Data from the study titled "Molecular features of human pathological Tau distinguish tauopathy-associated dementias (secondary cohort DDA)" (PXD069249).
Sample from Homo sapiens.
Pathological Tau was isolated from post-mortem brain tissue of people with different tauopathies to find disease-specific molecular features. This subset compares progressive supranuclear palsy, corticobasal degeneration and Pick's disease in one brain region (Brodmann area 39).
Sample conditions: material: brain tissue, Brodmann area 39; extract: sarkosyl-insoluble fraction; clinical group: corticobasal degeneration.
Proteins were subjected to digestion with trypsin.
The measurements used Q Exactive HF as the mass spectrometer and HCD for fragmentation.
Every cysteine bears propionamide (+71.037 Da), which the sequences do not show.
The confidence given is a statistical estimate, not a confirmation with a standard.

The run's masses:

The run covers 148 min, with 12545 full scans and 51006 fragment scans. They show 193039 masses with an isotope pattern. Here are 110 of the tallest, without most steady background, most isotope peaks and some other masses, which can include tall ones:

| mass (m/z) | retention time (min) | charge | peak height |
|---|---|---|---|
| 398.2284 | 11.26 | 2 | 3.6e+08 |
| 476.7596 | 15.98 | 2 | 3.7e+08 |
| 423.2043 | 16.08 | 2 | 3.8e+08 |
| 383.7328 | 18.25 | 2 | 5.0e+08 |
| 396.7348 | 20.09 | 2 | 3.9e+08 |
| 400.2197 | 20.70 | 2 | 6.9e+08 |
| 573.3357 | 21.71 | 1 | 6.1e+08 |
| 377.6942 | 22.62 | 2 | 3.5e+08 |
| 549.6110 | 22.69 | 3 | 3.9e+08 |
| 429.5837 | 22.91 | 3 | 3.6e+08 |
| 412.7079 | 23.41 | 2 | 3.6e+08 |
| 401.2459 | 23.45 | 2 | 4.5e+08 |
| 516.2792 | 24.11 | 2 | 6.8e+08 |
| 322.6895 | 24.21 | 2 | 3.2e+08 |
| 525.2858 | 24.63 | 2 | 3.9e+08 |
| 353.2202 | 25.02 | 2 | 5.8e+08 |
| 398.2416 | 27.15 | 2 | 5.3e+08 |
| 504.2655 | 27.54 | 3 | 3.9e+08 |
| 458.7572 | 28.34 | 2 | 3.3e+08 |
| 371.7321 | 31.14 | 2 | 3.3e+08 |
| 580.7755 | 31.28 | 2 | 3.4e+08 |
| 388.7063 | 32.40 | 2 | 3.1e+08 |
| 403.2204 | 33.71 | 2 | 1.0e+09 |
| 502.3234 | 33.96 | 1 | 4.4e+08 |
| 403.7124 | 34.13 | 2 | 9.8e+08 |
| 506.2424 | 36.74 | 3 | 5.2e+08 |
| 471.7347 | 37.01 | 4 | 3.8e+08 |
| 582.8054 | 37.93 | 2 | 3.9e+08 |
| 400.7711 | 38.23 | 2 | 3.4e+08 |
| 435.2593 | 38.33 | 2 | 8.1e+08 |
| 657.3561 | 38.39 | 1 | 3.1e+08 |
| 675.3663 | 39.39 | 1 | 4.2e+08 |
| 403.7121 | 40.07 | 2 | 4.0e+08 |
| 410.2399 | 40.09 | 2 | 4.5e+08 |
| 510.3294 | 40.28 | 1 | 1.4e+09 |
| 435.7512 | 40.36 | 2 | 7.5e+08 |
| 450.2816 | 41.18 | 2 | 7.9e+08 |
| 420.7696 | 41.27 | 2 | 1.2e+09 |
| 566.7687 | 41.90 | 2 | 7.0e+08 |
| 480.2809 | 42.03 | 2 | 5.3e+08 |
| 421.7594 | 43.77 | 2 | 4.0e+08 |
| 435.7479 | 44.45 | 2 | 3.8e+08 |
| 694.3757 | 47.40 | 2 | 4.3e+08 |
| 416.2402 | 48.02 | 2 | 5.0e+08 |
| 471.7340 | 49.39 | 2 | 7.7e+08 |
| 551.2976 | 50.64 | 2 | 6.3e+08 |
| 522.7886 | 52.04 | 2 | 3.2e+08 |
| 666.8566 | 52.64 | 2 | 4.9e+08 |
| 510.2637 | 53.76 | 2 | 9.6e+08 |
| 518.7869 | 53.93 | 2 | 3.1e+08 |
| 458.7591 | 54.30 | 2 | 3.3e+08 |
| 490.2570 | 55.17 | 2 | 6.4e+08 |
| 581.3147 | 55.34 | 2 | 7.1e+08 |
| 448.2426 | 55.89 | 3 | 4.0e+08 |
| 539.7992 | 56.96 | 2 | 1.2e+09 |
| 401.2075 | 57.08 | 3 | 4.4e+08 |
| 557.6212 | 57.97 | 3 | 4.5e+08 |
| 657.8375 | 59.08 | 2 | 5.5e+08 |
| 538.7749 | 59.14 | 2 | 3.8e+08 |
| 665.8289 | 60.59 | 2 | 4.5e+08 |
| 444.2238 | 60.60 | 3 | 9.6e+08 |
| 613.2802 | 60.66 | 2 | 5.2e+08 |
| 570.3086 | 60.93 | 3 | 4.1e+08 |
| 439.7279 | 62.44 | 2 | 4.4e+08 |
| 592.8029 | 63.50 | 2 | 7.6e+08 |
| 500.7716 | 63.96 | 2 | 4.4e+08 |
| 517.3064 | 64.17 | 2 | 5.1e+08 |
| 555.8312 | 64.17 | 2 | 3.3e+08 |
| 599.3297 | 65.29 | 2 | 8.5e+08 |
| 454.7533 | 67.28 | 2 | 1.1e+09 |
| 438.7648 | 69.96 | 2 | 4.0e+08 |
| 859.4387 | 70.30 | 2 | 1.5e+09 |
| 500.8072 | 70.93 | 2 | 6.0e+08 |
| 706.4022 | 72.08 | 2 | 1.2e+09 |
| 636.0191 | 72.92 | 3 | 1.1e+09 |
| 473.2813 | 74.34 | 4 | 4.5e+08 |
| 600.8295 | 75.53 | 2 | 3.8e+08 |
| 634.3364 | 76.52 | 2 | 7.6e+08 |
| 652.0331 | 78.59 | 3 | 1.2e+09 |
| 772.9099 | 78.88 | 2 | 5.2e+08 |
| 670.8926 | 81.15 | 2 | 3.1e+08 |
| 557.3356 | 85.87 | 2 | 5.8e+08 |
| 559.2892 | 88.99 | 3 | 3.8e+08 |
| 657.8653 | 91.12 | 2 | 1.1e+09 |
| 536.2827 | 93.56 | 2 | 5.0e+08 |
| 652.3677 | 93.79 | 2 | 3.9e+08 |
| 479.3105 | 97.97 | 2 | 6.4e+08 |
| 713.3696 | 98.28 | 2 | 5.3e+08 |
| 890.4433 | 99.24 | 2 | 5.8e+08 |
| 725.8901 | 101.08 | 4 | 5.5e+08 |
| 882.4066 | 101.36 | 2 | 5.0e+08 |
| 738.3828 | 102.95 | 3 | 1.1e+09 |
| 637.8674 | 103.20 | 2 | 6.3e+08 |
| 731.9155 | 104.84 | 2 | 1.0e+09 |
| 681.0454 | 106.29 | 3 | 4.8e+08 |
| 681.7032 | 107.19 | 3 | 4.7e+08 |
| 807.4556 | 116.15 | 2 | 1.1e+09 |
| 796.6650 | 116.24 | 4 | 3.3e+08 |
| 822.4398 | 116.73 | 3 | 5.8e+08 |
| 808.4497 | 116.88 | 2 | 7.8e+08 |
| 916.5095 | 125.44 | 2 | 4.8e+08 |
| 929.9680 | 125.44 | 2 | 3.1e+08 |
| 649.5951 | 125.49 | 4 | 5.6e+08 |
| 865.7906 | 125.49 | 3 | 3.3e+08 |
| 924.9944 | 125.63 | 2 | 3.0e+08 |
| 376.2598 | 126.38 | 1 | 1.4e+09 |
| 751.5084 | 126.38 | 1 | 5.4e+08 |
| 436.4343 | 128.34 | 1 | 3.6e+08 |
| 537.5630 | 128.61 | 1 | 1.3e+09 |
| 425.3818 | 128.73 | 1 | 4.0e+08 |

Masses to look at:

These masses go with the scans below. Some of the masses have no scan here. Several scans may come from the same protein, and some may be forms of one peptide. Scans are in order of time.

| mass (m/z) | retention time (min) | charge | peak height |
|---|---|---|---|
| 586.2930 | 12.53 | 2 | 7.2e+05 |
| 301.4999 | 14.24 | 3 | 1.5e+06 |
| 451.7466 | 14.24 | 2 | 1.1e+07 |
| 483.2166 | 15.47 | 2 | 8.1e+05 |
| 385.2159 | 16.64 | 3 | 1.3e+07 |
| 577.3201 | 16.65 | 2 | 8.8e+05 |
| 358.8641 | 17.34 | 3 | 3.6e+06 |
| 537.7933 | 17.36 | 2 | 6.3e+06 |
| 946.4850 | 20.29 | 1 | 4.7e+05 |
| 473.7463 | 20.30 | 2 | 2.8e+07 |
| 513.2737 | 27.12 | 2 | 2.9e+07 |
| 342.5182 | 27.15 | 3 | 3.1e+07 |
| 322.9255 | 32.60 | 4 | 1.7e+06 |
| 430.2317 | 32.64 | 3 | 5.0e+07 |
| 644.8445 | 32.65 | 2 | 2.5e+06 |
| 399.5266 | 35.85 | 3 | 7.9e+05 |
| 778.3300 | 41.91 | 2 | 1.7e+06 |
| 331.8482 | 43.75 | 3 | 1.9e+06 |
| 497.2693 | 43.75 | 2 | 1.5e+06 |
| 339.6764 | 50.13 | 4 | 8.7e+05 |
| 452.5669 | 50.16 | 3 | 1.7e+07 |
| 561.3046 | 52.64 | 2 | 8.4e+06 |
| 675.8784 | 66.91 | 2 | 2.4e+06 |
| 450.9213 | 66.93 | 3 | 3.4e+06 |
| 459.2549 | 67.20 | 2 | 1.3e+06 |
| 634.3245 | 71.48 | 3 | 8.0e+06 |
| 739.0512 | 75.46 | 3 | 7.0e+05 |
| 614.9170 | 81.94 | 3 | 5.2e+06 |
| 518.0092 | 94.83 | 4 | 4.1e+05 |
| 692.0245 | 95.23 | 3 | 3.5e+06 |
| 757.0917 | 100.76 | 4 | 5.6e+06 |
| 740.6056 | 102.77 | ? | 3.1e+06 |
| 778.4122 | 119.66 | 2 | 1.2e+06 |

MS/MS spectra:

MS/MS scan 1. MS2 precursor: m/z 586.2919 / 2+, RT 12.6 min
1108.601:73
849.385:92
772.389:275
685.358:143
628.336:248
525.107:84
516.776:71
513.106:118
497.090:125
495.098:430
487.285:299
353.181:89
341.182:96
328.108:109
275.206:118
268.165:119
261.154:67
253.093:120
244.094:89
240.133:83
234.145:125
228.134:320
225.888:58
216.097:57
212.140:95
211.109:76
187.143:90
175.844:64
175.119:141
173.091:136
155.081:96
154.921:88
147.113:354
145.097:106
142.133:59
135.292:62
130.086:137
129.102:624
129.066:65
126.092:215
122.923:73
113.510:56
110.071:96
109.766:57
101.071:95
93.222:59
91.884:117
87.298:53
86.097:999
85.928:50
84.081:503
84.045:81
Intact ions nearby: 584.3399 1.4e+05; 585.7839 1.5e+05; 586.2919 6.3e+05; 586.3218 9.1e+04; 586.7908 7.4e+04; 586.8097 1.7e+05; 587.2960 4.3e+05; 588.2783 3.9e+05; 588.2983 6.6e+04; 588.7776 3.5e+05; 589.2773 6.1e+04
Suggested sequence: none found

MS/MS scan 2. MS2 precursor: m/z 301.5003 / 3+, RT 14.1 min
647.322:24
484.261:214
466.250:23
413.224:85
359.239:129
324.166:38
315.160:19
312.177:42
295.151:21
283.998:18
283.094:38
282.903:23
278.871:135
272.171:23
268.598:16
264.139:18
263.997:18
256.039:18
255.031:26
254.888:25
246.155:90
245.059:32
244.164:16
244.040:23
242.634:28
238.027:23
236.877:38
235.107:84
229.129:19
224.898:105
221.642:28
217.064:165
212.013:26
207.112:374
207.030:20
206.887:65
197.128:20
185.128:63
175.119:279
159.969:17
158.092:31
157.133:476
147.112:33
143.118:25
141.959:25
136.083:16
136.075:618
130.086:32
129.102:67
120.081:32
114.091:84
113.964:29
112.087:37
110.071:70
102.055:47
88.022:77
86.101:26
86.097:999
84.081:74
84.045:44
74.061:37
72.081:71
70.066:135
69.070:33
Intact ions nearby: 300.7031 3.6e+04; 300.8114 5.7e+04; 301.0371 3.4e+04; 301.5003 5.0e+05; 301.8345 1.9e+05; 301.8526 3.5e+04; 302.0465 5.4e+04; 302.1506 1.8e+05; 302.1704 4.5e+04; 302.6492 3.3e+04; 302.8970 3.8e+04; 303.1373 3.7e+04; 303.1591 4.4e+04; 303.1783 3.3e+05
Suggested sequence: AIAYATHR (99%)
From: Proteasome subunit beta type-8 (PSMB8, P28062)
Ion assignments: 86.097 (Imm-L/I), 136.075 (Imm-Y), 157.133 (a2), 207.112 (internal AY-CO), 175.119 (y1), 484.261 (y4), 413.224 (y3), 235.107 (internal AY), 110.071 (Imm-H), 185.128 (b2), 312.177 (y2), 324.166 (y5^2), 112.087 (Imm-R-NH3), 74.061 (Imm-T), 158.092 (y1-NH3), 242.634 (y4^2), 647.322 (y5), 466.250 (y4-H2O), 295.151 (y2-NH3), 315.160 (y5-H2O^2)

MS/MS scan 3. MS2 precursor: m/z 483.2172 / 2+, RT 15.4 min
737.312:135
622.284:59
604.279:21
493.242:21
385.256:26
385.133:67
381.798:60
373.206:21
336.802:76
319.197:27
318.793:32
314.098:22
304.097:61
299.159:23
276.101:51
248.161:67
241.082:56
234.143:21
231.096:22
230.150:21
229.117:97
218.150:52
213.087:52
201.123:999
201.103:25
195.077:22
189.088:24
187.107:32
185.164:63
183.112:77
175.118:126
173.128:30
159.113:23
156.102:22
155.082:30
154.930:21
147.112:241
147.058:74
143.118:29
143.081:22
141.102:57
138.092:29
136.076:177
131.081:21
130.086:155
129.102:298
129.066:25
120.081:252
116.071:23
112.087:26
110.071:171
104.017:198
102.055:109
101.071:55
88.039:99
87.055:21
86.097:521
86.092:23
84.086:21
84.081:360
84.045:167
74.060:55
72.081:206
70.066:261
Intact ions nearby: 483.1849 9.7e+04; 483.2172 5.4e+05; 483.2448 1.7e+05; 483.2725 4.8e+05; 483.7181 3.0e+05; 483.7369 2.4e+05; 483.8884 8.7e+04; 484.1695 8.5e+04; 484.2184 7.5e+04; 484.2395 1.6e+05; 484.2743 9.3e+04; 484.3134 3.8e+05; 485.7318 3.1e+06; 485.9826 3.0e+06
Suggested sequence: DLDECATK (99%)
From: Fibrillin-1 (FBN1, P35555)
Ion assignments: 201.123 (a2), 86.097 (Imm-L/I), 84.081 (Imm-K-NH3), 129.102 (y1-H2O), 147.112 (y1), 84.045 (Imm-E-H2O), 130.086 (y1-NH3), 737.312 (y6), 102.055 (Imm-E), 88.039 (a1), 229.117 (b2), 248.161 (y2), 622.284 (y5), 74.060 (Imm-T), 319.197 (y3), 230.150 (y2-H2O), 604.279 (y5-H2O), 493.242 (y4)

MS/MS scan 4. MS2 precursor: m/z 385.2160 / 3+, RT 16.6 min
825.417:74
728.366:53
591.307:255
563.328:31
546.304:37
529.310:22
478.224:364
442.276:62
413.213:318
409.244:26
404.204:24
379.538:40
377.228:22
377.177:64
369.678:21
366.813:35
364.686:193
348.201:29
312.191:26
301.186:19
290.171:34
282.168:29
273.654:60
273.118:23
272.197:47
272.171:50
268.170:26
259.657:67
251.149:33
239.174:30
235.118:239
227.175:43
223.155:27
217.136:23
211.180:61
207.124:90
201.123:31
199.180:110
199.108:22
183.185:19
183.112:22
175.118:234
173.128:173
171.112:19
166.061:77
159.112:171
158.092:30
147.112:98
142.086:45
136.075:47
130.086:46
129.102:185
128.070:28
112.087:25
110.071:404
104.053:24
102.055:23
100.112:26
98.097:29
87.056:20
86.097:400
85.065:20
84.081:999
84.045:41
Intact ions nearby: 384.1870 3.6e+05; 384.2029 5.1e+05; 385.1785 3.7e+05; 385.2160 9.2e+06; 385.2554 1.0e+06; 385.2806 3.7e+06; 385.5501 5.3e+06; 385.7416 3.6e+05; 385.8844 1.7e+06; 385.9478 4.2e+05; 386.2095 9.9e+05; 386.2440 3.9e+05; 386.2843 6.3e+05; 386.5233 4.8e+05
Suggested sequence: KSIPHITSDR (99%)
From: Dihydropyrimidinase-related protein 1 (CRMP1, Q14194)
Ion assignments: 84.081 (Imm-K-NH3), 110.071 (Imm-H), 86.097 (Imm-L/I), 478.224 (y4), 413.213 (y7^2), 591.307 (y5), 235.118 (internal PH), 175.118 (y1), 364.686 (y6^2), 173.128 (internal SI-CO), 207.124 (internal PH-CO), 825.417 (y7), 377.177 (y3), 273.654 (b5-NH3^2), 728.366 (y6), 379.538 (p-NH3^3), 546.304 (b5-NH3), 251.149 (internal HI), 563.328 (b5), 201.123 (internal SI), 158.092 (y1-NH3), 282.168 (b5^2), 348.201 (internal IPH), 223.155 (internal HI-CO), 312.191 (b3-NH3), 409.244 (b4-NH3), 112.087 (Imm-R-NH3), 404.204 (y7-H2O^2), 273.118 (y2-NH3), 183.112 (internal SI-H2O), 199.108 (b2-NH3)

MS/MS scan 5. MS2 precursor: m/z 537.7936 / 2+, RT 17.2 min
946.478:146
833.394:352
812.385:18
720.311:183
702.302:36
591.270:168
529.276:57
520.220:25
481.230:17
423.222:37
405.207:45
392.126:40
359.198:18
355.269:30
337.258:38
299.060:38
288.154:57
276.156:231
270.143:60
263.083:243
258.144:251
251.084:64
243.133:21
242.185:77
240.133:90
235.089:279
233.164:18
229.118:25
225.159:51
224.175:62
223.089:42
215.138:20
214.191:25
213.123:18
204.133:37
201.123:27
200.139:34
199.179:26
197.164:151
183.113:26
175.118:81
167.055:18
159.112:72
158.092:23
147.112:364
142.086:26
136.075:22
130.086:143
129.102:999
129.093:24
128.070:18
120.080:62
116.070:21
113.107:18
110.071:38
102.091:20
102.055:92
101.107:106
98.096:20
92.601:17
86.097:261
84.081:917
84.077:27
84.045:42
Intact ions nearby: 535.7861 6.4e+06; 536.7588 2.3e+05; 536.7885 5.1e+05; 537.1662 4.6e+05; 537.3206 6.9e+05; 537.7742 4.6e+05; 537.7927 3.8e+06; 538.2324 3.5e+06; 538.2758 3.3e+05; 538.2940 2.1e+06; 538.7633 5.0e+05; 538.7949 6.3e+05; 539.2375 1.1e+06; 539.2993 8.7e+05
Suggested sequence: KLLEGEETR (99%)
From: Neurofilament medium polypeptide (NEFM, P07197) (or a close relative)
Ion assignments: 84.081 (Imm-K-NH3), 833.394 (y7), 86.097 (Imm-L/I), 720.311 (y6), 591.270 (y5), 946.478 (y8), 101.107 (a1), 102.055 (Imm-E), 175.118 (y1), 242.185 (b2), 224.175 (b2-H2O), 529.276 (p-NH3^2), 225.159 (b2-NH3), 405.207 (y3), 84.045 (Imm-E-H2O), 337.258 (b3-H2O), 702.302 (y6-H2O), 355.269 (b3), 214.191 (a2), 158.092 (y1-NH3)

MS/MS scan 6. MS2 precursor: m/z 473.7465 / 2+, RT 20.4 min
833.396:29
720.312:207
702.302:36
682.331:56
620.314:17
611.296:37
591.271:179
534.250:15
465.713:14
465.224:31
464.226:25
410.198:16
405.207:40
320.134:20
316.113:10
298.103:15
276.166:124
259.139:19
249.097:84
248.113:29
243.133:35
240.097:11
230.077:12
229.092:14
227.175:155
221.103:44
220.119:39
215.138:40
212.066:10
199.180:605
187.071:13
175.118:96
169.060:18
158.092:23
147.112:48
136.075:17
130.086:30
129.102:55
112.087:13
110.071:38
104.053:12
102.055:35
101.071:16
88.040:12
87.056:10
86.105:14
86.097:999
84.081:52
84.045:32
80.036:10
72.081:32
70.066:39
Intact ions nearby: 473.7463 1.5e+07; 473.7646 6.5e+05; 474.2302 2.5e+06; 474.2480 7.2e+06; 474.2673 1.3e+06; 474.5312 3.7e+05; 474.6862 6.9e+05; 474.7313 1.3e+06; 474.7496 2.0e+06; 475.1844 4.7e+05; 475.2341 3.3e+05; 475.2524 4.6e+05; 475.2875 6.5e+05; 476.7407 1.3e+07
Compared with scan 5, this peptide measures about 128.09 Da lighter. The peaks in common include that scan's y1, y3, y5, y6 and y7. Shifted by that mass: that scan's b3 to 227.175 (b2 here).
Suggested sequence: LLEGEETR (99%)
From: Neurofilament medium polypeptide (NEFM, P07197) (or a close relative)
Ion assignments: 86.097 (Imm-L/I), 199.180 (a2), 720.312 (y6), 591.271 (y5), 227.175 (b2), 276.166 (y2), 175.118 (y1), 215.138 (internal LE-CO), 405.207 (y3), 702.302 (y6-H2O), 243.133 (internal LE), 102.055 (Imm-E), 84.045 (Imm-E-H2O), 833.396 (y7), 158.092 (y1-NH3), 259.139 (y2-NH3), 169.060 (internal EG-H2O), 298.103 (internal EGE-H2O), 534.250 (y4), 187.071 (internal EG), 112.087 (Imm-R-NH3), 316.113 (internal EGE)

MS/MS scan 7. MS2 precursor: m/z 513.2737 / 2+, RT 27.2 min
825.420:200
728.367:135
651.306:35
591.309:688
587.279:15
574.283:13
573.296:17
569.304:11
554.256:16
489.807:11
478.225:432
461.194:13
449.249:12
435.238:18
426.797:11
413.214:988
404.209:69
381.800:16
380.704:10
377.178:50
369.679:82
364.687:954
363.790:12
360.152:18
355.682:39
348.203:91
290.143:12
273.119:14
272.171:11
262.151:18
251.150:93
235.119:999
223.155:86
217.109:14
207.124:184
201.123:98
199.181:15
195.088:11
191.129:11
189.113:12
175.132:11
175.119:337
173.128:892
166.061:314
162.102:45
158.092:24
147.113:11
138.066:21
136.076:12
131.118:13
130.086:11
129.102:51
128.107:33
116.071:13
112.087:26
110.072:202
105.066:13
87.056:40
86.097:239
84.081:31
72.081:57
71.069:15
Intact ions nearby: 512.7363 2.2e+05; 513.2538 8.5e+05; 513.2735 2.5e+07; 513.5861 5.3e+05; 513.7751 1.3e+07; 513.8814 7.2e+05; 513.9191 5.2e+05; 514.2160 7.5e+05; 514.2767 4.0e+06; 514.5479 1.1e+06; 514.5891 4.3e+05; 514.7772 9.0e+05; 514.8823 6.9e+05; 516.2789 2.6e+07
Against scan 4, this peptide measures about 128.09 Da lighter. Recurring here: that scan's y1, y3, y4, y5, y6, y6^2, y7 and y7^2. Shifted by that mass: that scan's b5 to 435.238 (b4 here).
Suggested sequence: SIPHITSDR (99%)
From: Dihydropyrimidinase-related protein 1 (CRMP1, Q14194)
Ion assignments: 235.119 (internal PH), 413.214 (y7^2), 364.687 (y6^2), 173.128 (a2), 591.309 (y5), 478.225 (y4), 175.119 (y1), 86.097 (Imm-L/I), 110.072 (Imm-H), 825.420 (y7), 207.124 (internal PH-CO), 728.367 (y6), 201.123 (b2), 251.150 (internal HI), 348.203 (internal IPH), 223.155 (internal HI-CO), 404.209 (y7-H2O^2), 377.178 (y3), 355.682 (y6-H2O^2), 651.306 (internal PHITSD), 112.087 (Imm-R-NH3), 158.092 (y1-NH3), 360.152 (y3-NH3), 435.238 (b4), 573.296 (y5-H2O), 273.119 (y2-NH3), 574.283 (y5-NH3), 461.194 (y4-NH3), 290.143 (y2), 449.249 (internal PHIT)

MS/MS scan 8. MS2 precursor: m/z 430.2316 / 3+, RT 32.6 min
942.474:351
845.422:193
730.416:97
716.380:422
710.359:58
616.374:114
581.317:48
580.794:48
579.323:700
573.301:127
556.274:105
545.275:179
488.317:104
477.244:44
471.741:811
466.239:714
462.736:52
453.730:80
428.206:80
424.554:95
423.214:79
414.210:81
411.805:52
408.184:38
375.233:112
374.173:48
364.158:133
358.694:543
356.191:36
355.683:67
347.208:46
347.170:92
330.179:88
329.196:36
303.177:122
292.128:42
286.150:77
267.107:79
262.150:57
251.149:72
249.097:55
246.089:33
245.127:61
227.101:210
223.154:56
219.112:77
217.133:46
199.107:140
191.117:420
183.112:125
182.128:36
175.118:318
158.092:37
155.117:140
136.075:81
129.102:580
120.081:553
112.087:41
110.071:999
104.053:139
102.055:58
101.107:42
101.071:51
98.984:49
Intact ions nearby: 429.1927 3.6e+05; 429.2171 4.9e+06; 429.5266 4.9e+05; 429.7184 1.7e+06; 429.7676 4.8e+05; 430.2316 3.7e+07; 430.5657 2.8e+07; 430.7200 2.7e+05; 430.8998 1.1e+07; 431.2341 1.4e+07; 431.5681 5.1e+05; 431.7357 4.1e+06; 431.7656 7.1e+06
Suggested sequence: KAFPEHLYQR (99%)
From: Dihydropyrimidinase-related protein 1 (CRMP1, Q14194)
Ion assignments: 110.071 (Imm-H), 471.741 (y7^2), 466.239 (y3), 579.323 (y4), 120.081 (Imm-F), 358.694 (y5^2), 716.380 (y5), 191.117 (internal AF-CO), 942.474 (y7), 175.118 (y1), 227.101 (internal PE), 845.422 (y6), 545.275 (y8^2), 199.107 (internal PE-CO), 364.158 (internal PEH), 573.301 (b5), 183.112 (b2-NH3), 303.177 (y2), 556.274 (b5-NH3), 424.554 (p-NH3^3), 347.170 (b6-NH3^2), 330.179 (b3-NH3), 136.075 (Imm-Y), 414.210 (y6-H2O^2), 423.214 (y6^2), 267.107 (internal EH), 219.112 (internal AF), 286.150 (y2-NH3), 251.149 (internal HL), 355.683 (b6^2), 245.127 (internal FP), 102.055 (Imm-E), 710.359 (b6), 223.154 (internal HL-CO), 249.097 (internal EH-H2O), 462.736 (y7-H2O^2), 101.071 (Imm-Q), 580.794 (y9^2), 217.133 (internal FP-CO), 347.208 (b3), 477.244 (internal PEHL), 101.107 (a1), 292.128 (internal YQ), 112.087 (Imm-R-NH3), 158.092 (y1-NH3), 182.128 (b2-H2O), 329.196 (b3-H2O)

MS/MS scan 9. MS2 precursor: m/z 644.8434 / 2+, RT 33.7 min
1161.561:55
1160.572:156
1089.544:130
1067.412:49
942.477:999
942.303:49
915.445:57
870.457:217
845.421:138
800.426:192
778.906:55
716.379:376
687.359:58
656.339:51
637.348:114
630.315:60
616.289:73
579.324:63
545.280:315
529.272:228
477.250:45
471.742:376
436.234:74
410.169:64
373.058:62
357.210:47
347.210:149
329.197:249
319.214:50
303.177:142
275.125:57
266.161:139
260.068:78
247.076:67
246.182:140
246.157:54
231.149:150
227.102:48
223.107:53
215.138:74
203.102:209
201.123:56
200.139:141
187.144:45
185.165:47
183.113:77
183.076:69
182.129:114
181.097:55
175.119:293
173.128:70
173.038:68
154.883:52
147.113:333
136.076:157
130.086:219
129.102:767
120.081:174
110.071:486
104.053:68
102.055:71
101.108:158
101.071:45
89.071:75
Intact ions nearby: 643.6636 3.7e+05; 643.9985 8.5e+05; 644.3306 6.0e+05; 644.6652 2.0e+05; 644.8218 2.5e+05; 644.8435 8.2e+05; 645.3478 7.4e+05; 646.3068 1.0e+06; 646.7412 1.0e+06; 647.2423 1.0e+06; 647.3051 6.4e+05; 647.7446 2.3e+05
Same neutral mass as scan 8, in a different charge state. The peaks in common include that scan's y1, y2, y4, y5, y6, y7, y7^2 and y8^2.
Suggested sequence: KAFPEHLYQR (99%)
From: Dihydropyrimidinase-related protein 1 (CRMP1, Q14194)
Ion assignments: 942.477 (y7), 110.071 (Imm-H), 471.742 (y7^2), 716.379 (y5), 545.280 (y8^2), 175.119 (y1), 329.197 (b3-H2O), 120.081 (Imm-F), 101.108 (a1), 136.076 (Imm-Y), 1160.572 (y9), 347.210 (b3), 303.177 (y2), 200.139 (b2), 845.421 (y6), 1089.544 (y8), 182.129 (b2-H2O), 183.113 (b2-NH3), 102.055 (Imm-E), 579.324 (y4), 319.214 (a3), 227.102 (internal PE), 101.071 (Imm-Q)

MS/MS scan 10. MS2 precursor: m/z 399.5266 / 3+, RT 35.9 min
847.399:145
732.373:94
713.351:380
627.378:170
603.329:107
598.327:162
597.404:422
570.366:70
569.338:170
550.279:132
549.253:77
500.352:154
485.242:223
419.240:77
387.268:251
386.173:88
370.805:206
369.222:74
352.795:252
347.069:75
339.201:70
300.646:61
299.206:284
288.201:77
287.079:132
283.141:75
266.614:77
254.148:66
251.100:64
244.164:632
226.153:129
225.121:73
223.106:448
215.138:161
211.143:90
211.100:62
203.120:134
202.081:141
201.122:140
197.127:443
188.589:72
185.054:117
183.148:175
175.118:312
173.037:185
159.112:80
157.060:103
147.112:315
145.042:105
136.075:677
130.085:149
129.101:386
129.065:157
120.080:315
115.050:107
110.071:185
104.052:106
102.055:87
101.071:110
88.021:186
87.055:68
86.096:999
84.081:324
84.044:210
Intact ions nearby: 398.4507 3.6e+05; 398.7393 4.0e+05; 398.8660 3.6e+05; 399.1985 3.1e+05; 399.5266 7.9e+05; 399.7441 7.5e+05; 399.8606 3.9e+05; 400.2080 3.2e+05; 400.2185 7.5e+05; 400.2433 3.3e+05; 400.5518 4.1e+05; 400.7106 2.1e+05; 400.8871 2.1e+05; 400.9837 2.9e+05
Suggested sequence: VSYDEWNRK (90%)
From: Glycogen debranching enzyme (AGL, P35573)
Ion assignments: 136.075 (Imm-Y), 129.101 (y1-H2O), 84.081 (Imm-K-NH3), 147.112 (y1), 84.044 (Imm-E-H2O), 130.085 (y1-NH3), 847.399 (y6), 603.329 (y4), 732.373 (y5), 102.055 (Imm-E), 159.112 (a2), 549.253 (y8^2), 87.055 (Imm-N)

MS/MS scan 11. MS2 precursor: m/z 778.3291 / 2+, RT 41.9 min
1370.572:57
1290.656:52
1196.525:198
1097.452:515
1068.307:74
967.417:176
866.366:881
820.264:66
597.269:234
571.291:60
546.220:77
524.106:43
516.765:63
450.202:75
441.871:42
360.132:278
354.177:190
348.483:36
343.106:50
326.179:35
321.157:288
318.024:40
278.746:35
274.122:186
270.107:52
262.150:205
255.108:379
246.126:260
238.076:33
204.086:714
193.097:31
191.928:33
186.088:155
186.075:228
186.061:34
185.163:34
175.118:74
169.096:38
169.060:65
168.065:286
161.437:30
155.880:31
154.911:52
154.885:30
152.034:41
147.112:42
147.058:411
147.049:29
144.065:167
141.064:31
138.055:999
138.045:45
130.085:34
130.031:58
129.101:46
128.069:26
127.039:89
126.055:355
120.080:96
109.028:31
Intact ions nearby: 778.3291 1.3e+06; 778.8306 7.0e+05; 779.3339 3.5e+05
Suggested sequence: unidentified

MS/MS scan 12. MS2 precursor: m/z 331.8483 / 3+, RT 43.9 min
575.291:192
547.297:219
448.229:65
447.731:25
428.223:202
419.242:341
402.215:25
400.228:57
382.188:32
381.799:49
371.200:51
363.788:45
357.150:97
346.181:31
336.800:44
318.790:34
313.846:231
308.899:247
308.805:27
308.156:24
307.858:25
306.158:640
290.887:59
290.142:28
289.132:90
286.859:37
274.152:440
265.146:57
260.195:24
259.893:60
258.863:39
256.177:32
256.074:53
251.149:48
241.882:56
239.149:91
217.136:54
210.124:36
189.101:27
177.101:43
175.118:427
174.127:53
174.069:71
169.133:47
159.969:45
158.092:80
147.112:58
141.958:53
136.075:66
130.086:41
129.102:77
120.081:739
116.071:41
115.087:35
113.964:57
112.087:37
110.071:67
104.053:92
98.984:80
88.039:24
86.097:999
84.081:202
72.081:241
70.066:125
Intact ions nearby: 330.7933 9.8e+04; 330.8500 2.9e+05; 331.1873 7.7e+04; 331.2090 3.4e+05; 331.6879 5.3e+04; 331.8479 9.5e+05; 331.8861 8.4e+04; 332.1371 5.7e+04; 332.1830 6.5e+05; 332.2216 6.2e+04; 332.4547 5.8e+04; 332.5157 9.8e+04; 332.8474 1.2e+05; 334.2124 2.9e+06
Suggested sequence: VRN[+0.9840]GFLMR (99%)
From: Collagen alpha-3(VI) chain (COL6A3, P12111)
Ion assignments: 86.097 (Imm-L/I), 120.081 (b2-NH3^2), 306.158 (y2), 175.118 (y1), 419.242 (y3), 72.081 (Imm-V), 547.297 (a5), 428.223 (b4), 575.291 (b5), 104.053 (Imm-M), 239.149 (b2-NH3), 289.132 (y2-NH3), 158.092 (y1-NH3), 400.228 (a4), 371.200 (b3), 177.101 (b3-H2O^2), 112.087 (Imm-R-NH3), 210.124 (y3^2), 256.177 (b2), 447.731 (y7^2), 402.215 (y3-NH3)

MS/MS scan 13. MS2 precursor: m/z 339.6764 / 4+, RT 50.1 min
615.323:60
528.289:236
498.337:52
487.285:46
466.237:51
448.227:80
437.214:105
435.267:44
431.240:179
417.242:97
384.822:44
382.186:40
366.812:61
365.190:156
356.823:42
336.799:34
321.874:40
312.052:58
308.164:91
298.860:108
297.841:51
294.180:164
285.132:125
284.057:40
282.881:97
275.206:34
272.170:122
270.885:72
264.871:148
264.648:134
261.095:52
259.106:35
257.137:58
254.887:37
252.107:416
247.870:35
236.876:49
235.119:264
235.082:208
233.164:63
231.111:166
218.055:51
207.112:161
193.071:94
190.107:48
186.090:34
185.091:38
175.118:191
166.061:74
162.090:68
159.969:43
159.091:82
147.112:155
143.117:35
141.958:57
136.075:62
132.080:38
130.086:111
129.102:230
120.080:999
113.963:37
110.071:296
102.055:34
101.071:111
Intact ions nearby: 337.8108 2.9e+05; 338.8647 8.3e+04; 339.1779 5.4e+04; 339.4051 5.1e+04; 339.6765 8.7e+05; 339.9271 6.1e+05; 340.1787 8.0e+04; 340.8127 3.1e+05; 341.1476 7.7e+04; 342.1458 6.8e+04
Suggested sequence: NHLTQFSPHFK (99%)
From: Glycogen debranching enzyme (AGL, P35573)
Ion assignments: 120.080 (Imm-F), 252.107 (b2), 110.071 (Imm-H), 235.119 (internal PH), 528.289 (y4), 129.102 (y1-H2O), 235.082 (b2-NH3), 431.240 (y3), 294.180 (y2), 365.190 (b3), 147.112 (y1), 264.648 (y4^2), 285.132 (internal HF), 130.086 (y1-NH3), 101.071 (Imm-Q), 437.214 (y7-NH3^2), 308.164 (y5^2), 448.227 (b4-H2O), 615.323 (y5), 257.137 (internal HF-CO), 466.237 (b4), 382.186 (internal PHF), 185.091 (internal SP)

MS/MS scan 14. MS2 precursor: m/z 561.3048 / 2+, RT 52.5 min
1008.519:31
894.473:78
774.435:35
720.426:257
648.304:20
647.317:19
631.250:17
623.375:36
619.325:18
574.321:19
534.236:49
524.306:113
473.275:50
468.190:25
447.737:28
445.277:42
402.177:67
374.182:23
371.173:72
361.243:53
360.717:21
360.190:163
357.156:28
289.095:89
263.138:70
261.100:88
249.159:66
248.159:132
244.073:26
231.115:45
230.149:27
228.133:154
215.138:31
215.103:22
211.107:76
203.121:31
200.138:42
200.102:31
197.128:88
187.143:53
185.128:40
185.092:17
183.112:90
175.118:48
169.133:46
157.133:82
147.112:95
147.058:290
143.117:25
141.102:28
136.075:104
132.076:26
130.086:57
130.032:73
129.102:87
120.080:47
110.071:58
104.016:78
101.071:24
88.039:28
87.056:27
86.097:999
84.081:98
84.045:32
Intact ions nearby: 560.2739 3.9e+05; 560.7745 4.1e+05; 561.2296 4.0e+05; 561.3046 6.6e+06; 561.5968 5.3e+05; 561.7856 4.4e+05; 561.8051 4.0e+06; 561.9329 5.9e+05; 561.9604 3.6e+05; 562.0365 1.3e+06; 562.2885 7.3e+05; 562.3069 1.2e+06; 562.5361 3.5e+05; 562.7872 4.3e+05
Suggested sequence: INCPVYITK (99%)
From: Dihydropyrimidinase-related protein 1 (CRMP1, Q14194)
Ion assignments: 86.097 (Imm-L/I), 720.426 (y6), 360.190 (internal PVY), 228.133 (b2), 248.159 (y2), 524.306 (y4), 136.075 (Imm-Y), 84.081 (Imm-K-NH3), 147.112 (y1), 289.095 (internal NC), 197.128 (internal PV), 261.100 (internal NC-CO), 129.102 (y1-H2O), 894.473 (y7), 211.107 (b2-NH3), 371.173 (internal CPV), 263.138 (internal VY), 402.177 (b3), 130.086 (y1-NH3), 361.243 (y3), 187.143 (internal IT-CO), 473.275 (internal PVYI), 534.236 (internal CPVY), 169.133 (internal PV-CO), 200.138 (a2), 623.375 (y5), 215.138 (internal IT), 1008.519 (y8), 447.737 (y7^2), 87.056 (Imm-N), 230.149 (y2-H2O), 374.182 (a3), 360.717 (y6^2), 574.321 (internal PVYIT)

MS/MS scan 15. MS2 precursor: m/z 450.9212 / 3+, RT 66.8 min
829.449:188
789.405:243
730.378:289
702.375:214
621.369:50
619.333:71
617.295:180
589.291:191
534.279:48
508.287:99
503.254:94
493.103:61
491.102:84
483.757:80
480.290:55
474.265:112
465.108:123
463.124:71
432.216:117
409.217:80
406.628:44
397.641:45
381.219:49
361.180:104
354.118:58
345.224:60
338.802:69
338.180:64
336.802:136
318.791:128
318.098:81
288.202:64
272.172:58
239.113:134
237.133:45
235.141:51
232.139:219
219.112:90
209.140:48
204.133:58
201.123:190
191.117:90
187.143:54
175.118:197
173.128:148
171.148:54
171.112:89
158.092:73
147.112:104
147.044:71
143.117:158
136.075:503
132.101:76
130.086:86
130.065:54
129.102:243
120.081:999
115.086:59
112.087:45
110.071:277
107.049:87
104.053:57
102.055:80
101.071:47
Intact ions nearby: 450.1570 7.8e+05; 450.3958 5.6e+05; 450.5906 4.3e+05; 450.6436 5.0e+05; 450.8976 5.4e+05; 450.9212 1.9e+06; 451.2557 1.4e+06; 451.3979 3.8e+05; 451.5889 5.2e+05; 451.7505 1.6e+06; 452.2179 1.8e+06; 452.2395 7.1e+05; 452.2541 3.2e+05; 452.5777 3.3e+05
Suggested sequence: LGITHVLNAAEGR (99%)
From: Dual specificity protein phosphatase 3 (DUSP3, P51452)
Ion assignments: 730.378 (y7), 110.071 (Imm-H), 232.139 (y2), 175.118 (y1), 829.449 (y8), 617.295 (y6), 143.117 (a2), 432.216 (y4), 361.180 (y3), 503.254 (y5), 171.112 (b2), 483.757 (y9^2), 102.055 (Imm-E), 409.217 (internal GITH), 158.092 (y1-NH3), 619.333 (y12^2), 338.180 (internal THV), 621.369 (b6), 534.279 (y10^2), 112.087 (Imm-R-NH3)
Another precursor seems to contribute: LSLDELGR (2+, m/z 451.75): 201.123 (b2), 345.224 (y3), 474.265 (y4), 589.291 (y5), 702.375 (y6), 789.405 (y7)

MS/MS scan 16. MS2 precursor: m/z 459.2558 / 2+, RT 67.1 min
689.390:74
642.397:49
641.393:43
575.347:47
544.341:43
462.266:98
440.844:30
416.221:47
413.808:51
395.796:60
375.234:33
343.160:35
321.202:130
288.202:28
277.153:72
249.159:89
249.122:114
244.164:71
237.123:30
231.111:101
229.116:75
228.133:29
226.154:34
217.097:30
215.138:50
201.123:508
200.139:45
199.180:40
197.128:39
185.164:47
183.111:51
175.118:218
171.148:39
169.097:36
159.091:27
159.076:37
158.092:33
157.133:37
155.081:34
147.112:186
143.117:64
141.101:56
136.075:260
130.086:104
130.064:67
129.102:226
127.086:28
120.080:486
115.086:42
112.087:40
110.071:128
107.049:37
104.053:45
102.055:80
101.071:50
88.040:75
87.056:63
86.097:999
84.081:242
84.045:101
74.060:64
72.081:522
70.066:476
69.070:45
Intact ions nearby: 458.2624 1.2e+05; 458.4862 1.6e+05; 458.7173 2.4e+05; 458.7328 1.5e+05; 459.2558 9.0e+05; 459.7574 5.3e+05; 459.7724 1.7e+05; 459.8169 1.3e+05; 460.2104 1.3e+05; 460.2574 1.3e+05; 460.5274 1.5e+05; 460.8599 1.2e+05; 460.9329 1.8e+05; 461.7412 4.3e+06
Suggested sequence: DINLSSLR (99%)
From: Disco-interacting protein 2 homolog C (DIP2C, Q9Y2E4)
Ion assignments: 86.097 (Imm-L/I), 201.123 (a2), 175.118 (y1), 462.266 (y4), 229.116 (b2), 88.040 (a1), 689.390 (y6), 87.056 (Imm-N), 575.347 (y5), 112.087 (Imm-R-NH3), 343.160 (b3), 375.234 (y3), 158.092 (y1-NH3), 288.202 (y2)

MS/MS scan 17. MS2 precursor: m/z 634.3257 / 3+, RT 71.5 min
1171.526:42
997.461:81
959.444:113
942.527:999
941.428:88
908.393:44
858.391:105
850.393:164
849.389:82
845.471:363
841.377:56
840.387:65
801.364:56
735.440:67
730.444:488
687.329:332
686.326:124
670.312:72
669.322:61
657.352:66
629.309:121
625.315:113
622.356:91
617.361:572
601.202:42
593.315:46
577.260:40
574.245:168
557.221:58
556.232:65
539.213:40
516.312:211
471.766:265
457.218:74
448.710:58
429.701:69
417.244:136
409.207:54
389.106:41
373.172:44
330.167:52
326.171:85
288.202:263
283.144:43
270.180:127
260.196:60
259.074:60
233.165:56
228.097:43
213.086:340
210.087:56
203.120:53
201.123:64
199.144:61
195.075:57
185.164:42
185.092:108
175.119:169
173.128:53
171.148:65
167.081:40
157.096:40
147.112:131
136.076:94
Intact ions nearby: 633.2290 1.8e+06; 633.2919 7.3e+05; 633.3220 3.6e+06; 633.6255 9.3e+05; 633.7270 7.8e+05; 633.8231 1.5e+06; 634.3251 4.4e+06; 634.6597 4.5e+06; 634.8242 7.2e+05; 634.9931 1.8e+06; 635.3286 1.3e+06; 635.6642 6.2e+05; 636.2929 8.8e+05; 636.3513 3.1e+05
Suggested sequence: KDENSINGTPDITVEIR (99%)
From: Glycogen debranching enzyme (AGL, P35573)
Ion assignments: 942.527 (y8), 617.361 (y5), 730.444 (y6), 845.471 (y7), 213.086 (internal PD), 687.329 (b6), 471.766 (y8^2), 288.202 (y2), 516.312 (y4), 175.119 (y1), 574.245 (b5), 417.244 (y3), 959.444 (b9), 185.092 (internal PD-CO), 858.391 (b8), 941.428 (b9-H2O), 326.171 (internal PDI), 429.701 (b8^2), 556.232 (b5-H2O), 840.387 (b8-H2O), 201.123 (internal SI), 669.322 (b6-H2O), 557.221 (b5-NH3), 173.128 (internal SI-CO), 330.167 (internal DIT), 373.172 (b3), 1171.526 (b11), 577.260 (b11-H2O^2)

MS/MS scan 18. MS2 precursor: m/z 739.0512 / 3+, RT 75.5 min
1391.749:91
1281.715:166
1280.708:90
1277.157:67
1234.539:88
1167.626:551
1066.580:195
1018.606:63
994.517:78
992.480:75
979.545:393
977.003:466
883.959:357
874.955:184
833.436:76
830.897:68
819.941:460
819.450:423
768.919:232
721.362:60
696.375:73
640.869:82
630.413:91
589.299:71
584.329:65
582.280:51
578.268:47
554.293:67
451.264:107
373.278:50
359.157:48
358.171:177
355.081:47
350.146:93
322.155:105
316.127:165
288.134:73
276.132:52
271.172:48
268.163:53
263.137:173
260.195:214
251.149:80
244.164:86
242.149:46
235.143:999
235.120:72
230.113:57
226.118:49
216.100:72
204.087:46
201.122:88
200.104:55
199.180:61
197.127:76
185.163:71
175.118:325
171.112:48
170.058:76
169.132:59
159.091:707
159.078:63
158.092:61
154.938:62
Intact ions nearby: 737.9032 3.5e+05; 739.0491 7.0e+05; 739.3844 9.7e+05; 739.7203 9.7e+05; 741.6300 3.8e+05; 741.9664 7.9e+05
Suggested sequence: VYWETGAQITSPHDKEILK (99%)
From: Glucose 1,6-bisphosphate synthase (PGM2L1, Q6PCE3)
Ion assignments: 235.143 (a2), 159.091 (Imm-W), 1167.626 (y10), 977.003 (y17^2), 819.450 (y15^2), 979.545 (y8), 883.959 (y16^2), 768.919 (y14^2), 260.195 (y2), 1066.580 (y9), 874.955 (y16-H2O^2), 358.171 (internal TGAQ), 263.137 (b2), 316.127 (internal WE), 322.155 (internal YW-CO), 350.146 (internal YW), 1391.749 (y12-NH3), 630.413 (y5), 1280.708 (y11), 640.869 (y11^2), 696.375 (y12-NH3^2), 288.134 (internal WE-CO), 584.329 (y10^2), 230.113 (internal TGA), 200.104 (internal AQ), 373.278 (y3), 359.157 (internal ETGA), 578.268 (b4), 242.149 (internal QI)

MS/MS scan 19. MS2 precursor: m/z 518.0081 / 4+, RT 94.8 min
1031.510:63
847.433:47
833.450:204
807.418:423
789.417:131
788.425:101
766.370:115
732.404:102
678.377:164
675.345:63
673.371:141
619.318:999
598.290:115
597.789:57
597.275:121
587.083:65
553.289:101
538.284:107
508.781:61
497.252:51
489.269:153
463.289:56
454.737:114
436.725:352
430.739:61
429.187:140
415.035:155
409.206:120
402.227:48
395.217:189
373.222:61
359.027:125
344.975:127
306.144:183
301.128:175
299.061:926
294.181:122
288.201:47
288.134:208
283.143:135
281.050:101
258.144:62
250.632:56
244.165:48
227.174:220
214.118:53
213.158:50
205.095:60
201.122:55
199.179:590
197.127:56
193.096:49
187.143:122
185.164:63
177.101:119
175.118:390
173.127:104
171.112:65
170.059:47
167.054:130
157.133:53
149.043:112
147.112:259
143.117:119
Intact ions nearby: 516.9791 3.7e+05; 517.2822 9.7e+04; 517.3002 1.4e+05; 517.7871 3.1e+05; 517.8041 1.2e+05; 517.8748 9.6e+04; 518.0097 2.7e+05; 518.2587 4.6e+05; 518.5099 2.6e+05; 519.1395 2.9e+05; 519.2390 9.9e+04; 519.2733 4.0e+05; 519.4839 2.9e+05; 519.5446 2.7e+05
Suggested sequence: YHQVSLFYNELHYVEK (90%)
From: Formin-like protein 2 (FMNL2, Q96PY5)
Ion assignments: 147.112 (y1), 301.128 (b2), 429.187 (b3), 597.275 (b5-H2O), 766.370 (b12^2), 538.284 (y4), 788.425 (y6), 1031.510 (y8), 675.345 (y5), 258.144 (y2-H2O), 597.789 (y9^2)

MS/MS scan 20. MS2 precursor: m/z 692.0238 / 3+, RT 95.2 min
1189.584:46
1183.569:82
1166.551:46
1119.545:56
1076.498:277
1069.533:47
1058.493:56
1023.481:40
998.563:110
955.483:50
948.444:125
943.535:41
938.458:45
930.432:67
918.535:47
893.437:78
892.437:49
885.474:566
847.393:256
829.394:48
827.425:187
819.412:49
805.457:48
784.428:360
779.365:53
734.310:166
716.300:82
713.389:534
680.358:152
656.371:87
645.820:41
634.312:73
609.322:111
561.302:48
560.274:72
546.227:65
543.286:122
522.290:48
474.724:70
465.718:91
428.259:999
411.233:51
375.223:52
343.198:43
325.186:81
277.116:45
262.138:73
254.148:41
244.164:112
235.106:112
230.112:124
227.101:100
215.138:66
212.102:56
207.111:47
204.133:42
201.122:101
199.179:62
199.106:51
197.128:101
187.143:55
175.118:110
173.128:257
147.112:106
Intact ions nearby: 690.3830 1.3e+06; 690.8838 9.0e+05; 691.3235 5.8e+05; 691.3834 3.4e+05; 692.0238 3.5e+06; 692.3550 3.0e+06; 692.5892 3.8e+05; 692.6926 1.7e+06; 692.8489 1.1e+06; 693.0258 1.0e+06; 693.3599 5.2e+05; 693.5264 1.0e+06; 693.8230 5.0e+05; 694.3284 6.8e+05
Suggested sequence: KACGDSTLTQITAGLDPVGR (99%)
From: Guanine nucleotide-binding protein G(I)/G(S)/G(T) subunit beta-2 (GNB2, P62879)
Ion assignments: 428.259 (y4), 885.474 (y9), 713.389 (y7), 784.428 (y8), 1076.498 (b10), 847.393 (b8), 734.310 (b7), 948.444 (b9), 230.112 (internal TQ), 543.286 (y5), 998.563 (y10), 175.118 (y1), 197.128 (internal PV), 465.718 (b9-H2O^2), 656.371 (y6), 716.300 (b7-H2O), 325.186 (internal LTQ-H2O), 474.724 (b9^2), 930.432 (b9-H2O), 215.138 (internal TL), 546.227 (b5), 1058.493 (b10-H2O), 212.102 (internal TQ-H2O), 187.143 (internal TL-CO), 411.233 (y4-NH3), 1189.584 (b11), 343.198 (internal LTQ), 645.820 (b12^2), 254.148 (internal PVG)
Another precursor seems to contribute: SLNNQFASFIDK (2+, m/z 692.35): 147.112 (y1), 201.122 (b2), 262.138 (y2), 375.223 (y3), 522.290 (y4), 609.322 (y5), 680.358 (y6), 827.425 (y7), 955.483 (y8), 1069.533 (y9), 1183.569 (y10)

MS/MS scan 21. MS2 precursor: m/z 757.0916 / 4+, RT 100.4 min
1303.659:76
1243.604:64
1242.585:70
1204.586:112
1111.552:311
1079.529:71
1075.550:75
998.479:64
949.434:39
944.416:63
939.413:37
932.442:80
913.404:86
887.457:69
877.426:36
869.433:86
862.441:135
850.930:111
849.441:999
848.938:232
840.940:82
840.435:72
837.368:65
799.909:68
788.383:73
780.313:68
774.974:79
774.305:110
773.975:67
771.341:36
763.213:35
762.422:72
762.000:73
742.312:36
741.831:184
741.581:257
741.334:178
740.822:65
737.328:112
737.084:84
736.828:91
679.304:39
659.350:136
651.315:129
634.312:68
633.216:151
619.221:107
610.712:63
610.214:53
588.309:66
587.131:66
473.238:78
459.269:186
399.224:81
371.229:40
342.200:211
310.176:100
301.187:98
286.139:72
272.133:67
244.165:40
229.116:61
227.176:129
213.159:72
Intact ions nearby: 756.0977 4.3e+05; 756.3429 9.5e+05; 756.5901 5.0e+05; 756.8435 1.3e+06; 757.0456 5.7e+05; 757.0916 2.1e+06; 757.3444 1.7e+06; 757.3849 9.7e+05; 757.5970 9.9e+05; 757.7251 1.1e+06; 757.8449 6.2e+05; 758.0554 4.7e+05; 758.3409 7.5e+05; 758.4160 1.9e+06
Suggested sequence: SQLESHSDQN[+0.9840]MHQAEEWFKCRYAK picked at isotope +1 (20%) or SQLESHSDQNMHQAEEWFKCRYAK picked at isotope +2 (10%) or SQ[+0.9840]LESHSDQNMHQAEEWFKCRYAK picked at isotope +1 (10%) or something else (60%)
From: Neurofilament medium polypeptide (NEFM, P07197), if the peptide is right
Ion assignments, assuming the first: 651.315 (y9^2), 301.187 (a3), 949.434 (y14^2)

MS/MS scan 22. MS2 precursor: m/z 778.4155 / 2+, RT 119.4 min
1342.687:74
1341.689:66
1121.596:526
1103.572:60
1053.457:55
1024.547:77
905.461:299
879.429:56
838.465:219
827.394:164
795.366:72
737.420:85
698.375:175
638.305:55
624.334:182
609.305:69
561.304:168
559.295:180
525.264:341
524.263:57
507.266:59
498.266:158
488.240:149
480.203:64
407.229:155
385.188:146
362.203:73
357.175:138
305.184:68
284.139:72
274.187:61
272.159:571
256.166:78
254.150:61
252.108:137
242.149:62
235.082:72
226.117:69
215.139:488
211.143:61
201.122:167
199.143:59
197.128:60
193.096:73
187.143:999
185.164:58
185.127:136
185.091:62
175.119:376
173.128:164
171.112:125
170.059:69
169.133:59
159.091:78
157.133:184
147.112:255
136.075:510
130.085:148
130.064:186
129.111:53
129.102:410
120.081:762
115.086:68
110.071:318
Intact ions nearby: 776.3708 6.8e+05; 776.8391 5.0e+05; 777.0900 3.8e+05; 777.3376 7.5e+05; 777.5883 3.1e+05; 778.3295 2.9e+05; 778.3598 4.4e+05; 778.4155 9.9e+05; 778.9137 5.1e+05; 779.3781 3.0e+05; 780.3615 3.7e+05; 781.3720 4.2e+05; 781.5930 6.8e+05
Suggested sequence: TIGYPWTLVYGTGK (99%)
From: Oxidation resistance protein 1 (OXR1, Q8N573)
Ion assignments: 187.143 (a2), 272.159 (b3), 1121.596 (y10), 136.075 (Imm-Y), 215.139 (b2), 129.102 (y1-H2O), 525.264 (y5), 147.112 (y1), 838.465 (y8), 624.334 (y6), 561.304 (y10^2), 130.085 (y1-NH3), 385.188 (internal PWT), 171.112 (internal IG), 737.420 (y7), 159.091 (Imm-W), 1024.547 (y9), 1342.687 (y12 isotope), 362.203 (y4), 284.139 (internal PW), 305.184 (y3), 1341.689 (y12), 254.150 (b3-H2O), 1103.572 (y10-H2O), 197.128 (b2-H2O)

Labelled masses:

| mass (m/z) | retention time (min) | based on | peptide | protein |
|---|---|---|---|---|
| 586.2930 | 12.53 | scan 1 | unknown | - |
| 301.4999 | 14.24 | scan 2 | AIAYATHR | PSMB8 |
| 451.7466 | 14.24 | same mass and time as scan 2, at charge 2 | AIAYATHR | PSMB8 |
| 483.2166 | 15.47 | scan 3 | DLDECATK | FBN1 |
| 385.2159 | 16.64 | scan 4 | KSIPHITSDR | CRMP1 |
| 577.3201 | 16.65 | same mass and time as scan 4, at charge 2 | KSIPHITSDR | CRMP1 |
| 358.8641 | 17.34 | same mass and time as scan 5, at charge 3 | KLLEGEETR | NEFM (or a close relative) |
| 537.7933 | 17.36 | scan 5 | KLLEGEETR | NEFM (or a close relative) |
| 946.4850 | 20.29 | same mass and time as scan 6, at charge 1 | LLEGEETR | NEFM (or a close relative) |
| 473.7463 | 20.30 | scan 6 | LLEGEETR | NEFM (or a close relative) |
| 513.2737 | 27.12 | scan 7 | SIPHITSDR | CRMP1 |
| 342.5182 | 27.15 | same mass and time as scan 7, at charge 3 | SIPHITSDR | CRMP1 |
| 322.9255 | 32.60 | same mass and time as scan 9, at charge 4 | KAFPEHLYQR | CRMP1 |
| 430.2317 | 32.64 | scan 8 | KAFPEHLYQR | CRMP1 |
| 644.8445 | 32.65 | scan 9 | KAFPEHLYQR | CRMP1 |
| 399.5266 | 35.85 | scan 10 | VSYDEWNRK | AGL |
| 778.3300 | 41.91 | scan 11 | unknown | - |
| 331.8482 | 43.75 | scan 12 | VRN[+0.9840]GFLMR | COL6A3 |
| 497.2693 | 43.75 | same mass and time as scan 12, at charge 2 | VRN[+0.9840]GFLMR | COL6A3 |
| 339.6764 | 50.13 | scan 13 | NHLTQFSPHFK | AGL |
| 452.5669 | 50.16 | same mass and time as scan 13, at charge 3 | NHLTQFSPHFK | AGL |
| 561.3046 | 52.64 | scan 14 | INCPVYITK | CRMP1 |
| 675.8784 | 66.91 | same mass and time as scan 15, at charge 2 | LGITHVLNAAEGR | DUSP3 |
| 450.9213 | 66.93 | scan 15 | LGITHVLNAAEGR | DUSP3 |
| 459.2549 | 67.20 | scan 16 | DINLSSLR | DIP2C |
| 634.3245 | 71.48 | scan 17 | KDENSINGTPDITVEIR | AGL |
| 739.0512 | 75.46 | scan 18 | VYWETGAQITSPHDKEILK | PGM2L1 |
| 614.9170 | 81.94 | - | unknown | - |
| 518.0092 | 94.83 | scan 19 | YHQVSLFYNELHYVEK | FMNL2 |
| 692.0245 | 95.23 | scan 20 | KACGDSTLTQITAGLDPVGR | GNB2 |
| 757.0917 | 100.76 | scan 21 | SQLESHSDQN[+0.9840]MHQAEEWFKCRYAK picked at isotope +1 (only a guess) | NEFM, if the peptide is right |
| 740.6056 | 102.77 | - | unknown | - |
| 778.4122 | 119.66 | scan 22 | TIGYPWTLVYGTGK | OXR1 |

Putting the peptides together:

- Scans 4, 7, 8, 9 and 14: 4 peptides of Dihydropyrimidinase-related protein 1 (CRMP1, Q14194). These scans cover residues 7-16, 246-254 and 472-481 of its 572 residues.
- Scans 5 and 6: 2 peptides of Neurofilament medium polypeptide (NEFM, P07197). These scans cover residues 403-411 of its 916 residues. Each could also come from a close relative. Scan 21 may belong here too.
- Scans 10, 13 and 17: 3 peptides of Glycogen debranching enzyme (AGL, P35573). These scans cover residues 791-807, 865-875 and 1322-1330 of its 1532 residues.